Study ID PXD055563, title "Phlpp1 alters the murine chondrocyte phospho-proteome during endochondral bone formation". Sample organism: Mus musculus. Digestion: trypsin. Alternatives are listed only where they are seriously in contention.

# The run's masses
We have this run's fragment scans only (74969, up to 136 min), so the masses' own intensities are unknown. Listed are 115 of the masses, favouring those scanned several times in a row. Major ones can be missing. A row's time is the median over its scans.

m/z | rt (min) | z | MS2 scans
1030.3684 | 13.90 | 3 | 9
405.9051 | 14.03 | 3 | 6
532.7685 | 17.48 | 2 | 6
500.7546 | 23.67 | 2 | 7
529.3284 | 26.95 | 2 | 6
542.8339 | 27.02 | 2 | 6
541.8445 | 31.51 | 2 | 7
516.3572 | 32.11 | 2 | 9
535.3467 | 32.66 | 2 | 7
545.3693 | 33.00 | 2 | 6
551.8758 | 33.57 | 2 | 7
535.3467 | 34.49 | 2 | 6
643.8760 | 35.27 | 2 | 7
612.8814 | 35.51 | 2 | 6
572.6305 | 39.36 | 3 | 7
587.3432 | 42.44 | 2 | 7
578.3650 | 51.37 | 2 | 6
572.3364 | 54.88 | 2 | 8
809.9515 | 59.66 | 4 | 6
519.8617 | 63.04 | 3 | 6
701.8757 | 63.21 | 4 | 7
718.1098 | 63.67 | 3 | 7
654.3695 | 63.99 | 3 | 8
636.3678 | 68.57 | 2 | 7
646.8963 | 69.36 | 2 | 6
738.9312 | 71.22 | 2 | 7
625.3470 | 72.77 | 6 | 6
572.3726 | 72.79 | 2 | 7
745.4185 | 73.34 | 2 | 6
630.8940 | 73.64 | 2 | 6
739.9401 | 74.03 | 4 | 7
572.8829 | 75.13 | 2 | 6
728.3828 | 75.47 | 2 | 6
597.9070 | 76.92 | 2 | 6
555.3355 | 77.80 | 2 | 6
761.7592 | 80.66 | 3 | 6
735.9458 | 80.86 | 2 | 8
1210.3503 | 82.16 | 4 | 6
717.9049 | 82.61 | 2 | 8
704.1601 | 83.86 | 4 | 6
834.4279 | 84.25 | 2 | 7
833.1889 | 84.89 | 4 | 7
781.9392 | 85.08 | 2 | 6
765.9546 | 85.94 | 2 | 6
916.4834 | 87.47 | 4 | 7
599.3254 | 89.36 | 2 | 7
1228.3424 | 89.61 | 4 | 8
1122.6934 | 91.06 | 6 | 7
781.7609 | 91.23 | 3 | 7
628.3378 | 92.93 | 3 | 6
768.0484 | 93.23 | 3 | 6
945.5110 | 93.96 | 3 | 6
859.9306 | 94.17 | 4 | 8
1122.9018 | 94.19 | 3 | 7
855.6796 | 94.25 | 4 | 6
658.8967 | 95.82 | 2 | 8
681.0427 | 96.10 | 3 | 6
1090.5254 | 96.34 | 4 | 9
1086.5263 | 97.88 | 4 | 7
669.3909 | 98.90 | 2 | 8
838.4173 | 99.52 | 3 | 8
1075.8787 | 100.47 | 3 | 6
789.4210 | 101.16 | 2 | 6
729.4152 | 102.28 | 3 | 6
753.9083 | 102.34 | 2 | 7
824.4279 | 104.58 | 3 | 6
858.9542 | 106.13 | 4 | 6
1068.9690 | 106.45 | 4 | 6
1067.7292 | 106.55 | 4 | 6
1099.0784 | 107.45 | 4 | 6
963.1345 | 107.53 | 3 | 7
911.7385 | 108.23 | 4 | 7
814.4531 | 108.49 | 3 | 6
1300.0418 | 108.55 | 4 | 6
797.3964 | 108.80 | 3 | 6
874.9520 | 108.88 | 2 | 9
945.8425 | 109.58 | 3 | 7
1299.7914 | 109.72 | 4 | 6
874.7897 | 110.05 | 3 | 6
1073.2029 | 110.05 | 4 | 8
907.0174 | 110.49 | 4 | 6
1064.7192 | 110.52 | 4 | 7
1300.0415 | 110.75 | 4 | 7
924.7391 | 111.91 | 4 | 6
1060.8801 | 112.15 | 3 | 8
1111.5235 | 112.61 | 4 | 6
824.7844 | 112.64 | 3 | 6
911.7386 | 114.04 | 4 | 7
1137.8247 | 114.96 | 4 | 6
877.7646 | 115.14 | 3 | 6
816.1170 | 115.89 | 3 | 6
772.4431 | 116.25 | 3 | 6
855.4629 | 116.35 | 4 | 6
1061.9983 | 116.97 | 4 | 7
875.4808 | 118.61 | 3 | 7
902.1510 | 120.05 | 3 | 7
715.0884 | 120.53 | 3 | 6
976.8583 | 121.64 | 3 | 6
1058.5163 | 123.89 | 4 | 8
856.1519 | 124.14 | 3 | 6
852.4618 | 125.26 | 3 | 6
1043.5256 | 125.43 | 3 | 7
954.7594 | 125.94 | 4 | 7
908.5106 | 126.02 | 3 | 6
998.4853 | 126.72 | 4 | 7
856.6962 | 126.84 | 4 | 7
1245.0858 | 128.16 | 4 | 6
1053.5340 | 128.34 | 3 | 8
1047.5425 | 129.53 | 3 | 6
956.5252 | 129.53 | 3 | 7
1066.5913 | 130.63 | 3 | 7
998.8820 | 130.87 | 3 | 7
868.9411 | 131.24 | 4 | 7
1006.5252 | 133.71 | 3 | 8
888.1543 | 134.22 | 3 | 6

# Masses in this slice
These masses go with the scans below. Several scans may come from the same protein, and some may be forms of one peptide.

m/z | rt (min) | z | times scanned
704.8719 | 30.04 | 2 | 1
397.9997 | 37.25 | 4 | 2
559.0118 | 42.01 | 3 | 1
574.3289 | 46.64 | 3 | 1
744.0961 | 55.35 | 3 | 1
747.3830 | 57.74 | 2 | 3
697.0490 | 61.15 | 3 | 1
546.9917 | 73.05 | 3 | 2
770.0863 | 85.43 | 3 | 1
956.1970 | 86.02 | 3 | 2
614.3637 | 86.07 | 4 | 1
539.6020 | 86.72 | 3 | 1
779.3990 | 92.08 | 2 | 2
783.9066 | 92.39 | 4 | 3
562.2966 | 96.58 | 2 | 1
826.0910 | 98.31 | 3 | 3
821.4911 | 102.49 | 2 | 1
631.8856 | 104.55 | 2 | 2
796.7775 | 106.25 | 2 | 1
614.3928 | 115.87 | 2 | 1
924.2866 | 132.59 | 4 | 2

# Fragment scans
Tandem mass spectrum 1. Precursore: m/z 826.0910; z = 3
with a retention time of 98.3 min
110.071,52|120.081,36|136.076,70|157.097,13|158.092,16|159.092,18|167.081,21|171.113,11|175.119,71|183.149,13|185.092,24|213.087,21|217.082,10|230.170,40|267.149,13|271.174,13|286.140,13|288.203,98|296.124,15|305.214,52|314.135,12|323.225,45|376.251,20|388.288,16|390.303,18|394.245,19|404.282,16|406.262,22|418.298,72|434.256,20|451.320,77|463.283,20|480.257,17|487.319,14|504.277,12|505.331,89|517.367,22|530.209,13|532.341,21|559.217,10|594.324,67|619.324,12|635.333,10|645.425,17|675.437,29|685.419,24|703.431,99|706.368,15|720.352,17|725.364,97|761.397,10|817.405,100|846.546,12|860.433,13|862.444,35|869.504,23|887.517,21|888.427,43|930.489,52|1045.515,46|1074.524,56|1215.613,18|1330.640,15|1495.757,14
Candidates, best first:
1) (tmtpro)-LSPTPSMQDGLDLPSETDLR, 0.99
Protein: Cyclin-L1 (Ccnl1, Q52KE7)
Labelled peaks:
- 817.41: y7
- 703.43: b4
- 288.20: y2
- 505.33: b2
- 418.30: b1
- 175.12: y1
- 305.21: cleaved tag
- 930.49: y8
- 1045.52: y9
- 675.44: a4
- 685.42: b4-H2O
- 185.09: internal SP
- 869.50: b6-H2O
- 887.52: b6
- 167.08: internal SP-H2O
- 1215.61: y11
- 390.30: a1
- 720.35: y6
- 158.09: y1-NH3
- 1330.64: y12
- 296.12: internal PSE-H2O
- 487.32: b2-H2O
- 286.14: internal SPT
- 530.21: internal PSETD
- 157.10: internal SP-CO
- 271.17: y2-NH3
- 314.14: internal PSE
- 504.28: y4
- 171.11: internal GL
- 559.22: internal PSMQD
- 217.08: internal SE

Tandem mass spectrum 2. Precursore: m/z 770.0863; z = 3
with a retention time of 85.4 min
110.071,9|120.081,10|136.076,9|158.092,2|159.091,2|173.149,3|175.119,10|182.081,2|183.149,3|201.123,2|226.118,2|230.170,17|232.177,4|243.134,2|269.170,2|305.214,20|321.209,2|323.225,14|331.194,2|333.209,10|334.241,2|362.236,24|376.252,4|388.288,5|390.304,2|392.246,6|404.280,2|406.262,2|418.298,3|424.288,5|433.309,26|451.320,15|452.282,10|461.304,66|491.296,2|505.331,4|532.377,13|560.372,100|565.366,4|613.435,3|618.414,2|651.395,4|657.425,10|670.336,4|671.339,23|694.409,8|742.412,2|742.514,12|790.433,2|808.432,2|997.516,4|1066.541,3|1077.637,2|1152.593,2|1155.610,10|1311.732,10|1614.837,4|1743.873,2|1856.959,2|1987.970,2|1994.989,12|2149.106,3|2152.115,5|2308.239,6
Candidates, best first:
1) (tmtpro)-FLESTDSFNNELK(tmtpro)R, 0.90
Protein: SWI/SNF-related matrix-associated actin-dependent regulator of chromatin subfamily E member 1 (Smarce1, O54941)
Labelled peaks:
- 305.21: cleaved tag
- 452.28: b1
- 175.12: y1
- 120.08: immonium F
- 1311.73: y8
- 694.41: b3
- 2308.24: p
- 424.29: a1
- 1614.84: y11
- 565.37: b2
- 997.52: b6
- 1066.54: b7-H2O
- 1743.87: y12
- 158.09: y1-NH3
- 1077.64: y6
- 1856.96: y13

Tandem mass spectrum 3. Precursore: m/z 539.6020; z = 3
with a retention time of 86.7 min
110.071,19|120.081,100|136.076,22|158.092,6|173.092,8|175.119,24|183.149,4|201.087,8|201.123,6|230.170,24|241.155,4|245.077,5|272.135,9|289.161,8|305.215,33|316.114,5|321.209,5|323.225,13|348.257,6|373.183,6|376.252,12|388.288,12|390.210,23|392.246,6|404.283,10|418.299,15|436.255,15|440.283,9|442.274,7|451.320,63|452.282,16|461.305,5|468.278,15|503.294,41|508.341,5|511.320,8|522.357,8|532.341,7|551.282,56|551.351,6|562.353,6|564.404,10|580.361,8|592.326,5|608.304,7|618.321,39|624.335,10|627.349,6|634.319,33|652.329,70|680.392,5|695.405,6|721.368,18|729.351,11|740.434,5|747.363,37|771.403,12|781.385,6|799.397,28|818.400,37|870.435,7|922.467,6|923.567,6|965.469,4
Candidates, best first:
1) (tmtpro)-MDTFAEDLTNR, 0.99
Protein: WASH complex subunit 4 (Washc4, Q3UMB9)
Labelled peaks:
- 120.08: immonium F
- 652.33: b3
- 551.28: b2
- 503.29: y4
- 618.32: y5
- 818.40: y7
- 747.36: y6
- 305.22: cleaved tag
- 634.32: b3-H2O
- 799.40: b4
- 175.12: y1
- 390.21: y3
- 436.26: b1
- 771.40: a4
- 729.35: y6-H2O
- 624.34: a3
- 272.14: y2-NH3
- 289.16: y2
- 201.09: internal AE
- 173.09: internal AE-CO
- 870.44: b5
- 373.18: y3-NH3
- 781.39: b4-H2O
- 158.09: y1-NH3
- 245.08: internal ED
- 316.11: internal AED
- 965.47: y8

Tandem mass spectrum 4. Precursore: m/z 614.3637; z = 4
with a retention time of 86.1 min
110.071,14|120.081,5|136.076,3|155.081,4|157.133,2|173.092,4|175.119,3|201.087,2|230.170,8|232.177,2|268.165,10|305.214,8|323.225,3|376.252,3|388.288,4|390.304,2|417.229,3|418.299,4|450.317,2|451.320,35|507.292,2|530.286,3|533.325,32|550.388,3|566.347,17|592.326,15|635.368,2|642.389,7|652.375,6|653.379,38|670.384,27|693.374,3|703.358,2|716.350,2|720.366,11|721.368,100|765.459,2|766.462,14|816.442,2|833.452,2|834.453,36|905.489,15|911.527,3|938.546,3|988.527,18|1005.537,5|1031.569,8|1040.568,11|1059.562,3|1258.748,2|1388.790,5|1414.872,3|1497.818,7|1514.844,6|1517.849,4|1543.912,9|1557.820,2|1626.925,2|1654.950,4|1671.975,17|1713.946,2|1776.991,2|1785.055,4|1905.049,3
Candidates, best first:
1) (tmtpro)-IDHLQEQLRPLEQVK(tmtpro), 0.99
Protein: Calcium uniporter regulatory subunit MCUb, mitochondrial (Mcub, Q810S1)
Labelled peaks:
- 451.32: y1
- 533.33: b2
- 670.38: b3
- 1671.98: y11
- 110.07: immonium H
- 1040.57: b6
- 1543.91: y10
- 305.21: cleaved tag
- 642.39: a3
- 652.38: b3-H2O
- 1654.95: y11-NH3
- 418.30: b1
- 1517.85: b10-NH3
- 1785.06: y12
- 550.39: y2
- 911.53: b5
- 1905.05: b13
- 1414.87: y9
- 1776.99: b12
- 390.30: a1
- 765.46: b4-H2O
Apparently also in the isolation window: (tmtpro)-SEAELATALSDK(tmtpro) [z=3] - y2 566.35, b3 592.33, y3 653.38, b4 721.37, y4 766.46, b5 834.45, b6 905.49, y6 938.55

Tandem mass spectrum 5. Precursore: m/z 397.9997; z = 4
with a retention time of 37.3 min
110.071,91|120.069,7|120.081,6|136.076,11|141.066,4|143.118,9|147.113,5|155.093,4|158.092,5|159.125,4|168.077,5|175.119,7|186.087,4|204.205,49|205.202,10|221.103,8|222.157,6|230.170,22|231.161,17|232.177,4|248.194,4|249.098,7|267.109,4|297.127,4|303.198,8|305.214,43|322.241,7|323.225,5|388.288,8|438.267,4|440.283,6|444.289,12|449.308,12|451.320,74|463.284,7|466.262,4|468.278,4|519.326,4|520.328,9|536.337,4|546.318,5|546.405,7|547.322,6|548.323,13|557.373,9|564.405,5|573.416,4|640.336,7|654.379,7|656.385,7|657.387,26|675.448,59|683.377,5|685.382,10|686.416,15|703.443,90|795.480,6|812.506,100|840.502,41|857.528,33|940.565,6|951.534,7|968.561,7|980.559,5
Candidates, best first:
1) (tmtpro)-RLEHQGIK(tmtpro), 0.99
Protein: Vacuolar protein sorting-associated protein 26B (Vps26b, Q8C0E2)
Labelled peaks:
- 812.51: a4
- 110.07: immonium H
- 703.44: b3
- 451.32: y1
- 675.45: a3
- 305.21: cleaved tag
- 840.50: b4
- 231.16: b1^2
- 686.42: b3-NH3
- 557.37: b2-NH3
- 968.56: b5
- 951.53: b5-NH3
- 249.10: internal EH-H2O
- 546.41: a2
- 940.57: a5
- 564.41: y2
- 158.09: internal QG-CO
- 186.09: internal QG
- 267.11: internal EH

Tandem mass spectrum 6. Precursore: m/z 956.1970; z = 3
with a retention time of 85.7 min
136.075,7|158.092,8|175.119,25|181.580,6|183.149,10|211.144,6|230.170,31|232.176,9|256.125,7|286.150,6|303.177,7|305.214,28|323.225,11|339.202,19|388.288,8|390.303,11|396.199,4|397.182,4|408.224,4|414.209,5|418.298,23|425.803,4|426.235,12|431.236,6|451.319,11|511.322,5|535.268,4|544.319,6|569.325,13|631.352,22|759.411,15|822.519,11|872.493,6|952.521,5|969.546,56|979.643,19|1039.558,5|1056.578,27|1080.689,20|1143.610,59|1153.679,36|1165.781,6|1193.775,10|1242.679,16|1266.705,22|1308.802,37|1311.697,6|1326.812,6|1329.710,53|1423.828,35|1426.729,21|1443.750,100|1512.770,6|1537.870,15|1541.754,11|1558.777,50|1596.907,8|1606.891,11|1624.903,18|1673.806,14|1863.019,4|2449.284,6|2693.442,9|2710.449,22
Candidates, best first:
1) (tmtpro)-LK(tmtpro)ETIDN(deam)NSVSSPLQSLQQR, 0.95
Protein: Eukaryotic translation initiation factor 3 subunit E (Eif3e, P60229)
Labelled peaks:
- 1443.75: y13
- 1143.61: y10
- 969.55: y8
- 1329.71: y12
- 1558.78: y14
- 1308.80: b6
- 1423.83: b7
- 305.21: cleaved tag
- 1056.58: y9
- 175.12: y1
- 418.30: b1
- 631.35: y5
- 1426.73: y13-NH3
- 1080.69: b4
- 339.20: internal PLQ
- 979.64: b3
- 1624.90: b9
- 1242.68: y11
- 1537.87: b8
- 759.41: y6
- 1673.81: y15
- 426.24: internal SPLQ
- 390.30: a1
- 1606.89: b9-H2O
- 1541.75: y14-NH3
- 1193.78: b5
- 183.15: internal PL-CO
- 158.09: y1-NH3
- 1596.91: a9
- 303.18: y2
- 286.15: y2-NH3
- 1165.78: a5
- 211.14: internal PL
- 431.24: y3
- 544.32: y4
- 1311.70: y12-H2O
- 872.49: y7
- 2449.28: y19
- 952.52: y8-NH3
- 414.21: y3-NH3
- 1039.56: y9-NH3
- 425.80: b2^2

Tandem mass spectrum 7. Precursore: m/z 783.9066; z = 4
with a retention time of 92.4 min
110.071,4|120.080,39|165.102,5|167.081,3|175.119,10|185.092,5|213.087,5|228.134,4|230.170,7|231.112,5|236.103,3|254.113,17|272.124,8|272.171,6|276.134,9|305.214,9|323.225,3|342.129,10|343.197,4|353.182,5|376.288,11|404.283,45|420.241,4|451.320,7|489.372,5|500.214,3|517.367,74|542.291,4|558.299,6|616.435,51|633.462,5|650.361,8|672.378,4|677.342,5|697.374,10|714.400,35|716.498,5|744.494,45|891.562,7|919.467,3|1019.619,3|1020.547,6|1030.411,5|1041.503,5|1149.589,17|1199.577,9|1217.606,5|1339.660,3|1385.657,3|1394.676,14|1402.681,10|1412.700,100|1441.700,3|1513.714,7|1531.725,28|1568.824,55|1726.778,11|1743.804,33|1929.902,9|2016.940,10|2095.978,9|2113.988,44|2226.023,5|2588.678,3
Candidates, best first:
1) (tmtpro)-VIVQFQPSSVPDEWGTTQDGQTRPR, 0.99
Protein: SEC23-interacting protein (Sec23ip, Q6NZC7)
Labelled peaks:
- 517.37: b2
- 616.44: b3
- 744.49: b4
- 404.28: b1
- 2113.99: y19
- 120.08: immonium F
- 714.40: y6
- 1743.80: y15
- 1531.73: y13
- 254.11: internal PSS-H2O
- 376.29: a1
- 1726.78: y15-NH3
- 175.12: y1
- 697.37: y6-NH3
- 2016.94: y18
- 1402.68: y12
- 342.13: internal PDE
- 276.13: internal QF
- 305.21: cleaved tag
- 1199.58: y11-NH3
- 1929.90: y17
- 2095.98: y19-H2O
- 272.12: internal PSS
- 891.56: b5
- 1513.71: y13-H2O
- 272.17: y2
- 213.09: internal PD
- 489.37: a2
- 1041.50: y9-NH3
- 716.50: a4
- 185.09: internal PS
- 228.13: internal VQ
- 1385.66: y12-NH3
- 167.08: internal PS-H2O
- 1019.62: b6

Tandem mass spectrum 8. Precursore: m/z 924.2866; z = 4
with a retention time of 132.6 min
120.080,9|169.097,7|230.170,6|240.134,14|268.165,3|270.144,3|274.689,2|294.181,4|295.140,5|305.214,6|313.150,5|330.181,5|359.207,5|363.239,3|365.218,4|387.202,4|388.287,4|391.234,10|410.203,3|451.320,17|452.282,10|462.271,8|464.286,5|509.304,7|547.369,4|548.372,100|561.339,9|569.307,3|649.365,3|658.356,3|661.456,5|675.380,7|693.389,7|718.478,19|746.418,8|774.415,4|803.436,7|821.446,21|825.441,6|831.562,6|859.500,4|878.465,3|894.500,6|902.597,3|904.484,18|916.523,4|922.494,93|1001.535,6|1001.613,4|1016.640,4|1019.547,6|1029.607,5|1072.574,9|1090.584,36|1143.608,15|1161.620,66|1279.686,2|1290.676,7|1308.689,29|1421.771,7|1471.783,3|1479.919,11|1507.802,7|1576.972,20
Candidates, best first:
1) (tmtpro)-FGPSQTPAAFLSALLPSQPPPVAVNALGLPK(tmtpro), 0.99
Protein: Palladin (Palld, Q9ET54)
Labelled peaks:
- 548.37: y2
- 922.49: b6
- 1161.62: b9
- 1090.58: b8
- 1308.69: b10
- 821.45: b5
- 1576.97: y13
- 718.48: y4
- 904.48: b6-H2O
- 451.32: y1
- 1143.61: b9-H2O
- 240.13: internal PAA
- 1479.92: y12
- 391.23: internal PPPV
- 452.28: b1
- 1072.57: b8-H2O
- 561.34: internal PPPVAV
- 120.08: immonium F
- 462.27: internal PPPVA
- 1421.77: b11
- 169.10: internal PA
- 1290.68: b10-H2O
- 803.44: b5-H2O
- 693.39: b4
- 675.38: b4-H2O
- 509.30: b2
- 305.21: cleaved tag
- 894.50: a6
- 1001.54: b7-H2O
- 831.56: y5
- 1019.55: b7
- 464.29: internal PPVAV
- 313.15: internal PSQ
- 661.46: y3
- 295.14: internal PSQ-H2O
- 365.22: internal PPVA
- 387.20: internal PAAF
- 1016.64: y7
- 1001.61: y17^2
- 294.18: internal PPV
- 410.20: internal PSQP
- 268.17: internal PVA
- 270.14: internal TPA
- 902.60: y6
- 274.69: y2^2

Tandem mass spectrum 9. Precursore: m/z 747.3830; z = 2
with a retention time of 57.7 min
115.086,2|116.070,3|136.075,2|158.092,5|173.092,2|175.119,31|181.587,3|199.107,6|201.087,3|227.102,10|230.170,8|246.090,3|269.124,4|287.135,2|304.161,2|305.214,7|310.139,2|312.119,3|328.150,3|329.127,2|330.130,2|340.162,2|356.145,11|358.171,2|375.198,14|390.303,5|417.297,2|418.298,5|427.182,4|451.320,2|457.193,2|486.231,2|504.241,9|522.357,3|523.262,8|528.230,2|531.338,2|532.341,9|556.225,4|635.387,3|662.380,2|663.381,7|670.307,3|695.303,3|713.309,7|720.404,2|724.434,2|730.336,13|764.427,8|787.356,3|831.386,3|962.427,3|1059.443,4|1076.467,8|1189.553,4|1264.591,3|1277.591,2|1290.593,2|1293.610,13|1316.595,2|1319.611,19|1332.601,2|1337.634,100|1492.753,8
Candidates, best first:
1) (tmtpro)-LNMTPEEAER, 0.99
Protein: Eukaryotic translation initiation factor 3 subunit E (Eif3e, P60229)
Labelled peaks:
- 175.12: y1
- 375.20: y3
- 730.34: y6
- 356.15: internal PEE
- 504.24: y4
- 532.34: b2
- 1076.47: y9
- 764.43: b4
- 305.21: cleaved tag
- 713.31: y6-NH3
- 663.38: b3
- 418.30: b1
- 158.09: y1-NH3
- 390.30: a1
- 427.18: internal PEEA
- 556.23: internal PEEAE
- 1059.44: y9-NH3
- 831.39: y7
- 962.43: y8
- 312.12: internal EEA-H2O
- 328.15: internal TPE
- 635.39: a3
- 330.13: internal EEA
- 304.16: y2
- 358.17: y3-NH3
- 287.14: y2-NH3
- 486.23: y4-H2O
- 310.14: internal TPE-H2O
- 457.19: internal TPEE

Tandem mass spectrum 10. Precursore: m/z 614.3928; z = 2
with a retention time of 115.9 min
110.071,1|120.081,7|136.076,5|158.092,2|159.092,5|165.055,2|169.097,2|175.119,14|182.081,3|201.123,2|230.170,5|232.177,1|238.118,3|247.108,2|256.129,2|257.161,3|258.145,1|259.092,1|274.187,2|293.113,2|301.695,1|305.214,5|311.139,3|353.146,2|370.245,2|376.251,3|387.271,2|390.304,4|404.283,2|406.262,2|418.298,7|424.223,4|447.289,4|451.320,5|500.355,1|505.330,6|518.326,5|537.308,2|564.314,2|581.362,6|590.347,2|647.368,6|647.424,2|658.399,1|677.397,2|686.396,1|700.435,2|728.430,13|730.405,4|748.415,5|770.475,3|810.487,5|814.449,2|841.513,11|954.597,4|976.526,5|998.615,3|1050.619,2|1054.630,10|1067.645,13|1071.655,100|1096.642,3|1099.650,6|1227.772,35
Candidates, best first:
1) (tmtpro)-IYFLLVR, 0.99
Protein: Vacuolar protein sorting-associated protein 26B (Vps26b, Q8C0E2) (or a close relative)
Labelled peaks:
- 1227.77: p
- 175.12: y1
- 728.43: b3
- 841.51: b4
- 418.30: b1
- 120.08: immonium F
- 581.36: b2
- 305.21: cleaved tag
- 810.49: y6
- 136.08: immonium Y
- 424.22: internal YFL
- 954.60: b5
- 390.30: a1
- 257.16: y2-NH3
- 158.09: y1-NH3
- 647.42: y5
- 537.31: internal YFLL
- 370.25: y3-NH3
- 387.27: y3
- 700.44: a3
- 274.19: y2
- 500.36: y4

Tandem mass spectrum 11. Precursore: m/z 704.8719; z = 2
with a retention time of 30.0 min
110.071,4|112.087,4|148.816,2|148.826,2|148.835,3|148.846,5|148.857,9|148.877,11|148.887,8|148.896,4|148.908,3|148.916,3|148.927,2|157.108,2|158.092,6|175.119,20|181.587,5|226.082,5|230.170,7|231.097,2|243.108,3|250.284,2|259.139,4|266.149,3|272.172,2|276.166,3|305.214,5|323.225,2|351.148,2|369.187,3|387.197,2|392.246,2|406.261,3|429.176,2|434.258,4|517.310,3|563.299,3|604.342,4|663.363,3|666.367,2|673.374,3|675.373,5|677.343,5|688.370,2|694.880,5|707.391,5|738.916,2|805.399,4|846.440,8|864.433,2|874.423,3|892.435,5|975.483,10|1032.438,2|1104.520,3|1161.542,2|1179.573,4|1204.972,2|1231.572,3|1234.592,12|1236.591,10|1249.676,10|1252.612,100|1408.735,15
Candidates, best first:
1) (tmtpro)-EENQSLQTR, 0.99
Protein: Myomegalin (Pde4dip, Q80YT7)
Labelled peaks:
- 175.12: y1
- 1408.74: p
- 975.48: y8
- 846.44: y7
- 158.09: y1-NH3
- 892.44: b5
- 305.21: cleaved tag
- 677.34: b3
- 805.40: b4
- 112.09: immonium R-NH3
- 604.34: y5
- 259.14: y2-NH3
- 434.26: b1
- 517.31: y4
- 874.42: b5-H2O
- 276.17: y2
- 563.30: b2
- 406.26: a1
- 157.11: y1-H2O
- 387.20: y3-NH3
- 864.43: a5

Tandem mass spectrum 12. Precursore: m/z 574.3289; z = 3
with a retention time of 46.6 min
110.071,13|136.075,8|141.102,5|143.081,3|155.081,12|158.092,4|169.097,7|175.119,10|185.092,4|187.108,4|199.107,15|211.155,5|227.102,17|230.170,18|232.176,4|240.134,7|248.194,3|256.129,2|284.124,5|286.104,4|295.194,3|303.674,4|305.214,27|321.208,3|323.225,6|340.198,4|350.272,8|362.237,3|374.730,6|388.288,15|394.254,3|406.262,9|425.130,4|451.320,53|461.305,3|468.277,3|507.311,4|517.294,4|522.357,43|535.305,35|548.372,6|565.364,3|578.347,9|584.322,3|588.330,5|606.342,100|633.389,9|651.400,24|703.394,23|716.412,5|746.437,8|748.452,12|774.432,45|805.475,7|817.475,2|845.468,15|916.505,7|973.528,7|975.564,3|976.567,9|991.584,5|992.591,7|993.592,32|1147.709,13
Candidates, best first:
1) (tmtpro)-TEAPAAAGPEAK(tmtpro), 0.99
Protein: Brain acid soluble protein 1 (Basp1, Q91XV3)
Labelled peaks:
- 606.34: b3
- 451.32: y1
- 774.43: b5
- 522.36: y2
- 535.31: b2
- 305.21: cleaved tag
- 651.40: y3
- 703.39: b4
- 227.10: internal PE
- 845.47: b6
- 199.11: internal PE-CO
- 155.08: internal GP
- 748.45: y4
- 578.35: a3
- 633.39: y3-H2O
- 406.26: b1
- 746.44: a5
- 973.53: b8
- 240.13: internal APA
- 805.48: y5
- 916.51: b7
- 169.10: internal AP
- 374.73: y4^2
- 588.33: b3-H2O
- 141.10: internal AP-CO
- 284.12: internal GPE
- 507.31: a2
- 517.29: b2-H2O
- 143.08: internal AA
- 817.48: a6

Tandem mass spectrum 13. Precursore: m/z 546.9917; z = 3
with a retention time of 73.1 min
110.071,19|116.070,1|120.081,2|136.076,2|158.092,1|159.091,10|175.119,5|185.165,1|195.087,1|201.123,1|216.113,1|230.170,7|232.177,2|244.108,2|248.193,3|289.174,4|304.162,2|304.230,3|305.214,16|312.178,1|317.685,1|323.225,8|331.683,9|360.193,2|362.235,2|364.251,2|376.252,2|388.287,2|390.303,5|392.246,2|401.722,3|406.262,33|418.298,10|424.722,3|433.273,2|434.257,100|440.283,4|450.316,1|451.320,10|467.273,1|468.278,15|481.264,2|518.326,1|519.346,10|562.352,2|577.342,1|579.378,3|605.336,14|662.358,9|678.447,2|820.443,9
Candidates, best first:
1) (tmtpro)-YHGWLVQK(tmtpro), 0.99
Protein: Glycolipid transfer protein (Gltp, Q9JL62)
Labelled peaks:
- 110.07: immonium H
- 305.21: cleaved tag
- 468.28: b1
- 605.34: b2
- 451.32: y1
- 159.09: immonium W
- 662.36: b3
- 331.68: b3^2
- 440.28: a1
- 424.72: b4^2
- 579.38: y2
- 562.35: y2-NH3
- 678.45: y3
- 136.08: immonium Y
- 481.26: b5^2
- 577.34: a2

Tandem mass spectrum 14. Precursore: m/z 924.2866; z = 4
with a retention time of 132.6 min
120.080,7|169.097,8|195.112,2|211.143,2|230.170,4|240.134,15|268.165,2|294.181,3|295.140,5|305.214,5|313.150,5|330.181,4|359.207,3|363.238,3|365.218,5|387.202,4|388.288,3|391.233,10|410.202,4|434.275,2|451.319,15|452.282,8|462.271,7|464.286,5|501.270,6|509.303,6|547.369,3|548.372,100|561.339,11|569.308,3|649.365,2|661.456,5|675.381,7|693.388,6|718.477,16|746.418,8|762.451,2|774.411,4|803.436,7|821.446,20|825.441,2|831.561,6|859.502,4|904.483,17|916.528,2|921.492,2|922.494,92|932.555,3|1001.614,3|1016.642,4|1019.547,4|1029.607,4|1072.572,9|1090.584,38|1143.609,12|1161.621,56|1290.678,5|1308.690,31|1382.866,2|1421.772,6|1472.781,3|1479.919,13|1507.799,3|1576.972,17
Same precursor as scan 8 and at about the same time. Recurring here: that scan's y1, y2, y3, y4, y5, y7, y12 and y13.
Candidates, best first:
1) (tmtpro)-FGPSQTPAAFLSALLPSQPPPVAVNALGLPK(tmtpro), 0.99
Protein: Palladin (Palld, Q9ET54)
Labelled peaks:
- 548.37: y2
- 922.49: b6
- 1161.62: b9
- 1090.58: b8
- 1308.69: b10
- 821.45: b5
- 904.48: b6-H2O
- 1576.97: y13
- 718.48: y4
- 451.32: y1
- 240.13: internal PAA
- 1479.92: y12
- 1143.61: b9-H2O
- 561.34: internal PPPVAV
- 391.23: internal PPPV
- 1072.57: b8-H2O
- 452.28: b1
- 169.10: internal PA
- 462.27: internal PPPVA
- 120.08: immonium F
- 803.44: b5-H2O
- 675.38: b4-H2O
- 509.30: b2
- 831.56: y5
- 693.39: b4
- 1421.77: b11
- 295.14: internal PSQ-H2O
- 305.21: cleaved tag
- 1290.68: b10-H2O
- 464.29: internal PPVAV
- 365.22: internal PPVA
- 313.15: internal PSQ
- 661.46: y3
- 1019.55: b7
- 1016.64: y7
- 387.20: internal PAAF
- 410.20: internal PSQP
- 294.18: internal PPV
- 1382.87: y11
- 195.11: internal PP
- 268.17: internal PVA
- 211.14: internal LP

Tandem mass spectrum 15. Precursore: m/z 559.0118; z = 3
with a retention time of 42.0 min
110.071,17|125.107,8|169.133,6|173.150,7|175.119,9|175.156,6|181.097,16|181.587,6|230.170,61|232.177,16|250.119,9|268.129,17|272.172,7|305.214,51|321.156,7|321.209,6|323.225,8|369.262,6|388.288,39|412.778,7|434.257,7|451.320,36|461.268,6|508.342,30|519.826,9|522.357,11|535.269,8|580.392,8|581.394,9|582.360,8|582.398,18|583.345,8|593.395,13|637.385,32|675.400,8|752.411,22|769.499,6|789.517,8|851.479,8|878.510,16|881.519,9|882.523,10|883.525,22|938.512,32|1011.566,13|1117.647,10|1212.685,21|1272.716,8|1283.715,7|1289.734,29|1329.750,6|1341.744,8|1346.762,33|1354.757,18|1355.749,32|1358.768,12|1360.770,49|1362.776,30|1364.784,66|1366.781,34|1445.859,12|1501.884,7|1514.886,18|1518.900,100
Candidates, best first:
1) (tmtpro)-K(tmtpro)SVDEGK(tmtpro), 0.99
Protein: SEC23-interacting protein (Sec23ip, Q6NZC7)
Labelled peaks:
- 305.21: cleaved tag
- 451.32: y1
- 637.39: y3
- 938.51: y6
- 508.34: y2
- 752.41: y4
- 519.83: b4^2
- 851.48: y5
- 412.78: b2^2
- 369.26: b1^2

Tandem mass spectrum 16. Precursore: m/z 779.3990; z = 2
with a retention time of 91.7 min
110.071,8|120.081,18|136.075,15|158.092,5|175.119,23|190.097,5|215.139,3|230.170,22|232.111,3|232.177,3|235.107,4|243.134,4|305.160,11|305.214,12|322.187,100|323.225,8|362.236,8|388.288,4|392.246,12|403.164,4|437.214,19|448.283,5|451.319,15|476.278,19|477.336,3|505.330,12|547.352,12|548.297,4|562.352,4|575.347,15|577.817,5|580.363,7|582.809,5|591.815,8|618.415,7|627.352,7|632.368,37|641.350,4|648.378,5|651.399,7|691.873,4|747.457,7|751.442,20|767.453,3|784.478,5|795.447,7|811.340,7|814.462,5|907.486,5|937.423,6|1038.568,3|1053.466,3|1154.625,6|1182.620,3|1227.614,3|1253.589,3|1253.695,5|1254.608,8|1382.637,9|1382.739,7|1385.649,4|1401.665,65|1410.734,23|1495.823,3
Candidates, best first:
1) (tmtpro)-SIIEC(cam)VDDFR, 0.99
Protein: SEC23-interacting protein (Sec23ip, Q6NZC7)
Labelled peaks:
- 322.19: y2
- 175.12: y1
- 437.21: y3
- 120.08: immonium F
- 505.33: b2
- 305.21: cleaved tag
- 392.25: b1
- 305.16: y2-NH3
- 618.42: b3
- 811.34: y6
- 747.46: b4
- 158.09: y1-NH3
- 907.49: b5
- 403.16: internal IEC(cam)
- 1053.47: y8
- 477.34: a2
Apparently also in the isolation window: (tmtpro)-RFGFPEGSVELYAEK(tmtpro) [z=3] - y1 451.32, y2 580.36, y3 651.40, y4 814.46, b6 1038.57, b8 1182.62, b10 1410.73

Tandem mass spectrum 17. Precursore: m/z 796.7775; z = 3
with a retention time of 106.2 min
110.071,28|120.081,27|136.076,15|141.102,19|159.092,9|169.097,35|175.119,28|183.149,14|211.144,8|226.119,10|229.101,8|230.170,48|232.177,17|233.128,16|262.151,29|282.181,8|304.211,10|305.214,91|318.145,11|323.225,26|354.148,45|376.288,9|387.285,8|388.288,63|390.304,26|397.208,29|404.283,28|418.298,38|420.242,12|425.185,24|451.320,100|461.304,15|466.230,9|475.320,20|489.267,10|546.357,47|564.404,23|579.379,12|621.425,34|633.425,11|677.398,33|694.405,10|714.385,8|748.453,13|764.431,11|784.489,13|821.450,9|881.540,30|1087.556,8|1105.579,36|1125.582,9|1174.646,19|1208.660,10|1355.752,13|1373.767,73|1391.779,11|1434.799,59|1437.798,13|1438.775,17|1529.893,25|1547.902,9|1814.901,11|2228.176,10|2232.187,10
Candidates, best first:
1) (tmtpro)-VAAMSGTNNFPLPYGIK(tmtpro), 0.99
Protein: Type 2 lactosamine alpha-2,3-sialyltransferase (St3gal6, Q8VIB3)
Labelled peaks:
- 451.32: y1
- 305.21: cleaved tag
- 546.36: b3
- 621.43: y3
- 677.40: b4
- 881.54: y5
- 404.28: b1
- 120.08: immonium F
- 564.40: y2
- 475.32: b2
- 136.08: immonium Y
- 784.49: y4
- 318.15: internal PYG
- 764.43: b5
- 376.29: a1
- 821.45: b6

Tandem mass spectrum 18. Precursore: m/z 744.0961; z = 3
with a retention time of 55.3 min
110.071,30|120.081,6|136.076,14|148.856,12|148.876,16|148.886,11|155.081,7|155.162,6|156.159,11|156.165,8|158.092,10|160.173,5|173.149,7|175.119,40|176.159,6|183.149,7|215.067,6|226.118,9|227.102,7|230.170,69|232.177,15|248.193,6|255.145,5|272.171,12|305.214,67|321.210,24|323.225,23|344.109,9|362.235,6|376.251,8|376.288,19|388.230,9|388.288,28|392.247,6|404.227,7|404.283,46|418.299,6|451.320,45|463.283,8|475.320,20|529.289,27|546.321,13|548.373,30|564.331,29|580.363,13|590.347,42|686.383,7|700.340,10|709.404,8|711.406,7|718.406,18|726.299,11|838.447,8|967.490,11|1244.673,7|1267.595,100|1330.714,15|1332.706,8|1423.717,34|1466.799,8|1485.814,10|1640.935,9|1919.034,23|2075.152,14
Candidates, best first:
1) (tmtpro)-VAN(deam)QIK(tmtpro)EEEEK(tmtpro), 0.99
Protein: SEC23-interacting protein (Sec23ip, Q6NZC7)
Labelled peaks:
- 305.21: cleaved tag
- 404.28: b1
- 451.32: y1
- 590.35: b3
- 475.32: b2
- 376.29: a1
- 718.41: b4
- 580.36: y2
- 967.49: y5
- 1640.94: y8
- 838.45: y4
- 709.40: y3

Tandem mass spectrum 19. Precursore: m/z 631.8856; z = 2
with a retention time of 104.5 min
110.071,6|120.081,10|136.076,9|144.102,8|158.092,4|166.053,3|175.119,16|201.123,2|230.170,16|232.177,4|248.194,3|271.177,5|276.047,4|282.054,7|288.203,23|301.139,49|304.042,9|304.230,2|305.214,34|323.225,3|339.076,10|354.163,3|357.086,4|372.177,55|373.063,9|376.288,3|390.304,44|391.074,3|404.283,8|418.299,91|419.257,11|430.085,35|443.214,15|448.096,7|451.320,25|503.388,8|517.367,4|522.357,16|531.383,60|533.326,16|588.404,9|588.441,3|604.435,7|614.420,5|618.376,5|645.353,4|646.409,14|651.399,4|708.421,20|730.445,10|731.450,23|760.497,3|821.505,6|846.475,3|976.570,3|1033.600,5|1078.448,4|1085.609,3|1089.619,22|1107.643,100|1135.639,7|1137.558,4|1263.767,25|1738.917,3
Candidates, best first:
1) (tmtpro)-LDLISELR, 0.99
Protein: WASH complex subunit 4 (Washc4, Q3UMB9)
Labelled peaks:
- 418.30: b1
- 390.30: a1
- 305.21: cleaved tag
- 288.20: y2
- 175.12: y1
- 533.33: b2
- 646.41: b3
- 730.45: y6
- 271.18: y2-NH3
- 158.09: y1-NH3

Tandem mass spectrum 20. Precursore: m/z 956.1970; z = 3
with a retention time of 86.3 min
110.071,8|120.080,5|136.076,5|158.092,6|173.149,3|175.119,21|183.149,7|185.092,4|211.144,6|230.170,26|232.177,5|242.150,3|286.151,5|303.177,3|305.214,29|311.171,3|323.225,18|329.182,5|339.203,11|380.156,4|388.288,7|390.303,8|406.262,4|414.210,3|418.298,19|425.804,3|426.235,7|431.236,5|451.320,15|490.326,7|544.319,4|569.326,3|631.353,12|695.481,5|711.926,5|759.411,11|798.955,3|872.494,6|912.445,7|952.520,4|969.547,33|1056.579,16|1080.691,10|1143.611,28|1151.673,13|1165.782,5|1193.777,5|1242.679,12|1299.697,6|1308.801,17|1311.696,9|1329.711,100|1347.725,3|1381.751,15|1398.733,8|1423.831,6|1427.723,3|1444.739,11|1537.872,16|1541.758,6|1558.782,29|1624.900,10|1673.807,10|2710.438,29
The same precursor as scan 6. A modification may sit on another residue here, which would move the fragments between the two sites. The peaks in common include scan 6's y7, y8, y9, y10, y11, y12, y14 and y15.
Candidates, best first:
1) (tmtpro)-LK(tmtpro)ETIDNN(deam)SVSSPLQSLQQR, 0.99
Protein: Eukaryotic translation initiation factor 3 subunit E (Eif3e, P60229)
Labelled peaks:
- 1329.71: y12
- 969.55: y8
- 1558.78: y14
- 305.21: cleaved tag
- 1143.61: y10
- 175.12: y1
- 418.30: b1
- 1308.80: b6
- 1537.87: b8
- 1056.58: y9
- 631.35: y5
- 1242.68: y11
- 759.41: y6
- 339.20: internal PLQ
- 1444.74: y13
- 1080.69: b4
- 1624.90: b9
- 1673.81: y15
- 1311.70: y12-H2O
- 390.30: a1
- 183.15: internal PL-CO
- 426.24: internal SPLQ
- 490.33: b3^2
- 1541.76: y14-NH3
- 872.49: y7
- 211.14: internal PL
- 158.09: y1-NH3
- 286.15: y2-NH3
- 1193.78: b5
- 1165.78: a5
- 329.18: internal LQS
- 431.24: y3
- 711.93: b7^2
- 952.52: y8-NH3
- 544.32: y4
- 185.09: internal SP
- 303.18: y2
- 425.80: b2^2
- 242.15: internal LQ
- 1427.72: y13-NH3
- 414.21: y3-NH3
- 311.17: internal LQS-H2O

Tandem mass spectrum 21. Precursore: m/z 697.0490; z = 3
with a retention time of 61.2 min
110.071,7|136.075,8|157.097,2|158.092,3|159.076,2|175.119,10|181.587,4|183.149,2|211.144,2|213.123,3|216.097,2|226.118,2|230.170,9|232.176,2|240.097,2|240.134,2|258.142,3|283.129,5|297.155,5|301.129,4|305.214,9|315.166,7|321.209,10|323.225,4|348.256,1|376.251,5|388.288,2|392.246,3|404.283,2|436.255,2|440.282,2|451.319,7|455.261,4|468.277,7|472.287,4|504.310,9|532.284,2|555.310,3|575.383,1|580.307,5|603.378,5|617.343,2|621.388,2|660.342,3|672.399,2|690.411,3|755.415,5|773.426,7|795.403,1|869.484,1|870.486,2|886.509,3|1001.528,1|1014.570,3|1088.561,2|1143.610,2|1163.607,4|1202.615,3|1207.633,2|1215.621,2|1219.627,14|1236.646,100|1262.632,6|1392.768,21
Candidates, best first:
1) (tmtpro)-AQVSQQEQILQNTAAR, 0.99
Protein: Myomegalin (Pde4dip, Q80YT7)
Labelled peaks:
- 175.12: y1
- 305.21: cleaved tag
- 504.31: b2
- 773.43: y7
- 376.25: b1
- 603.38: b3
- 755.42: y7-H2O
- 690.41: b4
- 660.34: y6
- 1014.57: y9
- 886.51: y8
- 158.09: y1-NH3
- 532.28: y5
- 1143.61: y10
- 672.40: b4-H2O
- 869.48: y8-NH3
- 348.26: a1
- 575.38: a3

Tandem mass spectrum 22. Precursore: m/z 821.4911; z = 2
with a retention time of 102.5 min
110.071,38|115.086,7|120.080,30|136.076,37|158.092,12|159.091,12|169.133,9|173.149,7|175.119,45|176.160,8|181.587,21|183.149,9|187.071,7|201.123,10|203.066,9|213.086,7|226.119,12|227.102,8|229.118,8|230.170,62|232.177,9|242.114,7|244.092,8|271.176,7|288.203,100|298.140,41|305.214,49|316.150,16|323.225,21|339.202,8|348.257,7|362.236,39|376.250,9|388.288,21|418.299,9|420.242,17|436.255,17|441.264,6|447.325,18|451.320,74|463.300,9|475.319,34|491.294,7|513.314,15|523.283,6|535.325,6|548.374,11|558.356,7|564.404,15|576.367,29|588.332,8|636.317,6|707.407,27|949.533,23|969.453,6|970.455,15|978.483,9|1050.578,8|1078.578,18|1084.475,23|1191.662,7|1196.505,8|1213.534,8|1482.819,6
Candidates, best first:
1) (tmtpro)-GITMLEEIK(tmtpro), 0.99
Protein: Platelet-derived growth factor receptor alpha (Pdgfra, P26618)
Labelled peaks:
- 451.32: y1
- 305.21: cleaved tag
- 362.24: b1
- 475.32: b2
- 576.37: b3
- 707.41: b4
- 949.53: b6
- 1078.58: b7
- 447.33: a2
- 564.40: y2
- 548.37: a3
- 1050.58: a7
- 558.36: b3-H2O
- 1191.66: b8

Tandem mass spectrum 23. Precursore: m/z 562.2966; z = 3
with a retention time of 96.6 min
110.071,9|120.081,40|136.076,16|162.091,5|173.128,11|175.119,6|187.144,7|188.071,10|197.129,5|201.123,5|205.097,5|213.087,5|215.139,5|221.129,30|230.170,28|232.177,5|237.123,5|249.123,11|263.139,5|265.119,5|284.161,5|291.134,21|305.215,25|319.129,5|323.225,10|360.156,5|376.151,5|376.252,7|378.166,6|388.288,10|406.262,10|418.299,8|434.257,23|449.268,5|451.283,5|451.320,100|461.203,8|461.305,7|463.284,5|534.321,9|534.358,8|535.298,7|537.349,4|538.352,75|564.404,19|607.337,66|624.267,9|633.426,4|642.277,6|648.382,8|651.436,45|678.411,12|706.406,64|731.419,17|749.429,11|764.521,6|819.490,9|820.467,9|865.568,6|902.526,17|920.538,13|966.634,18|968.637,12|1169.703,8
Candidates, best first:
1) TFETYFSSALSK(tmtpro), 0.99
Protein: Type 2 lactosamine alpha-2,3-sialyltransferase (St3gal6, Q8VIB3)
Labelled peaks:
- 451.32: y1
- 538.35: y2
- 651.44: y3
- 120.08: immonium F
- 221.13: a2
- 305.22: cleaved tag
- 136.08: immonium Y
- 249.12: b2
- 624.27: b5-H2O
- 461.20: b4-H2O
- 642.28: b5
- 378.17: b3
- 360.16: b3-H2O
- 633.43: y3-H2O

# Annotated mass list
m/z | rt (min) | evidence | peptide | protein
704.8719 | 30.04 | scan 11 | (tmtpro)-EENQSLQTR | Pde4dip
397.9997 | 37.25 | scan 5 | (tmtpro)-RLEHQGIK(tmtpro) | Vps26b
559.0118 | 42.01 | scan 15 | (tmtpro)-K(tmtpro)SVDEGK(tmtpro) | Sec23ip
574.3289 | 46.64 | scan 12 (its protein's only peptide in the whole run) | (tmtpro)-TEAPAAAGPEAK(tmtpro) | Basp1 (rests on one peptide)
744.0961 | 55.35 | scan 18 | (tmtpro)-VAN(deam)QIK(tmtpro)EEEEK(tmtpro) | Sec23ip
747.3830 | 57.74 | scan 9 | (tmtpro)-LNMTPEEAER | Eif3e
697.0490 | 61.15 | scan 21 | (tmtpro)-AQVSQQEQILQNTAAR | Pde4dip
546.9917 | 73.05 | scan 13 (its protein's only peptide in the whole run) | (tmtpro)-YHGWLVQK(tmtpro) | Gltp (rests on one peptide)
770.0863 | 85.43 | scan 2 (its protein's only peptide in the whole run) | (tmtpro)-FLESTDSFNNELK(tmtpro)R | Smarce1 (rests on one peptide)
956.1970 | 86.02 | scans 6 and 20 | (tmtpro)-LK(tmtpro)ETIDNN(deam)SVSSPLQSLQQR | Eif3e
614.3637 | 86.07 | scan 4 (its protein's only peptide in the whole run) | (tmtpro)-IDHLQEQLRPLEQVK(tmtpro) | Mcub (rests on one peptide)
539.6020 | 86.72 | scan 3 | (tmtpro)-MDTFAEDLTNR | Washc4
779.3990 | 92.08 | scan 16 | (tmtpro)-SIIEC(cam)VDDFR | Sec23ip
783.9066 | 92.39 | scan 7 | (tmtpro)-VIVQFQPSSVPDEWGTTQDGQTRPR | Sec23ip
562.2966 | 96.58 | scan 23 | TFETYFSSALSK(tmtpro) | St3gal6
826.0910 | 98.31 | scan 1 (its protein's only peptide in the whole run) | (tmtpro)-LSPTPSMQDGLDLPSETDLR | Ccnl1 (rests on one peptide)
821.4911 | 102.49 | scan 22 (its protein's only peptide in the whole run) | (tmtpro)-GITMLEEIK(tmtpro) | Pdgfra (rests on one peptide)
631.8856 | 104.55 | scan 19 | (tmtpro)-LDLISELR | Washc4
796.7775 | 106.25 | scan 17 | (tmtpro)-VAAMSGTNNFPLPYGIK(tmtpro) | St3gal6
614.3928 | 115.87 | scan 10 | (tmtpro)-IYFLLVR | Vps26b (or a close relative)
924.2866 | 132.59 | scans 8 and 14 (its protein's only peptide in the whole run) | (tmtpro)-FGPSQTPAAFLSALLPSQPPPVAVNALGLPK(tmtpro) | Palld (rests on one peptide)

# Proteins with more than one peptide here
- Scans 3 and 19: 2 peptides of WASH complex subunit 4 (Washc4, Q3UMB9). These scans cover residues 426-436 and 587-594 of its 1173 residues.
- Scans 5 and 10: 2 peptides of Vacuolar protein sorting-associated protein 26B (Vps26b, Q8C0E2). These scans cover residues 60-67 and 193-199 of its 336 residues. 1 of the peptides could also come from a close relative.
- Scans 6, 9 and 20: 2 peptides of Eukaryotic translation initiation factor 3 subunit E (Eif3e, P60229). These scans cover residues 192-211 and 360-369 of its 445 residues.
- Scans 7, 15, 16 and 18: 4 peptides of SEC23-interacting protein (Sec23ip, Q6NZC7). These scans cover residues 394-418, 459-468, 481-487 and 903-913 of its 998 residues.
- Scans 11 and 21: 2 peptides of Myomegalin (Pde4dip, Q80YT7). These scans cover residues 1838-1846 and 2162-2177 of its 2224 residues.
- Scans 17 and 23: 2 peptides of Type 2 lactosamine alpha-2,3-sialyltransferase (St3gal6, Q8VIB3). These scans cover residues 72-100 of its 329 residues.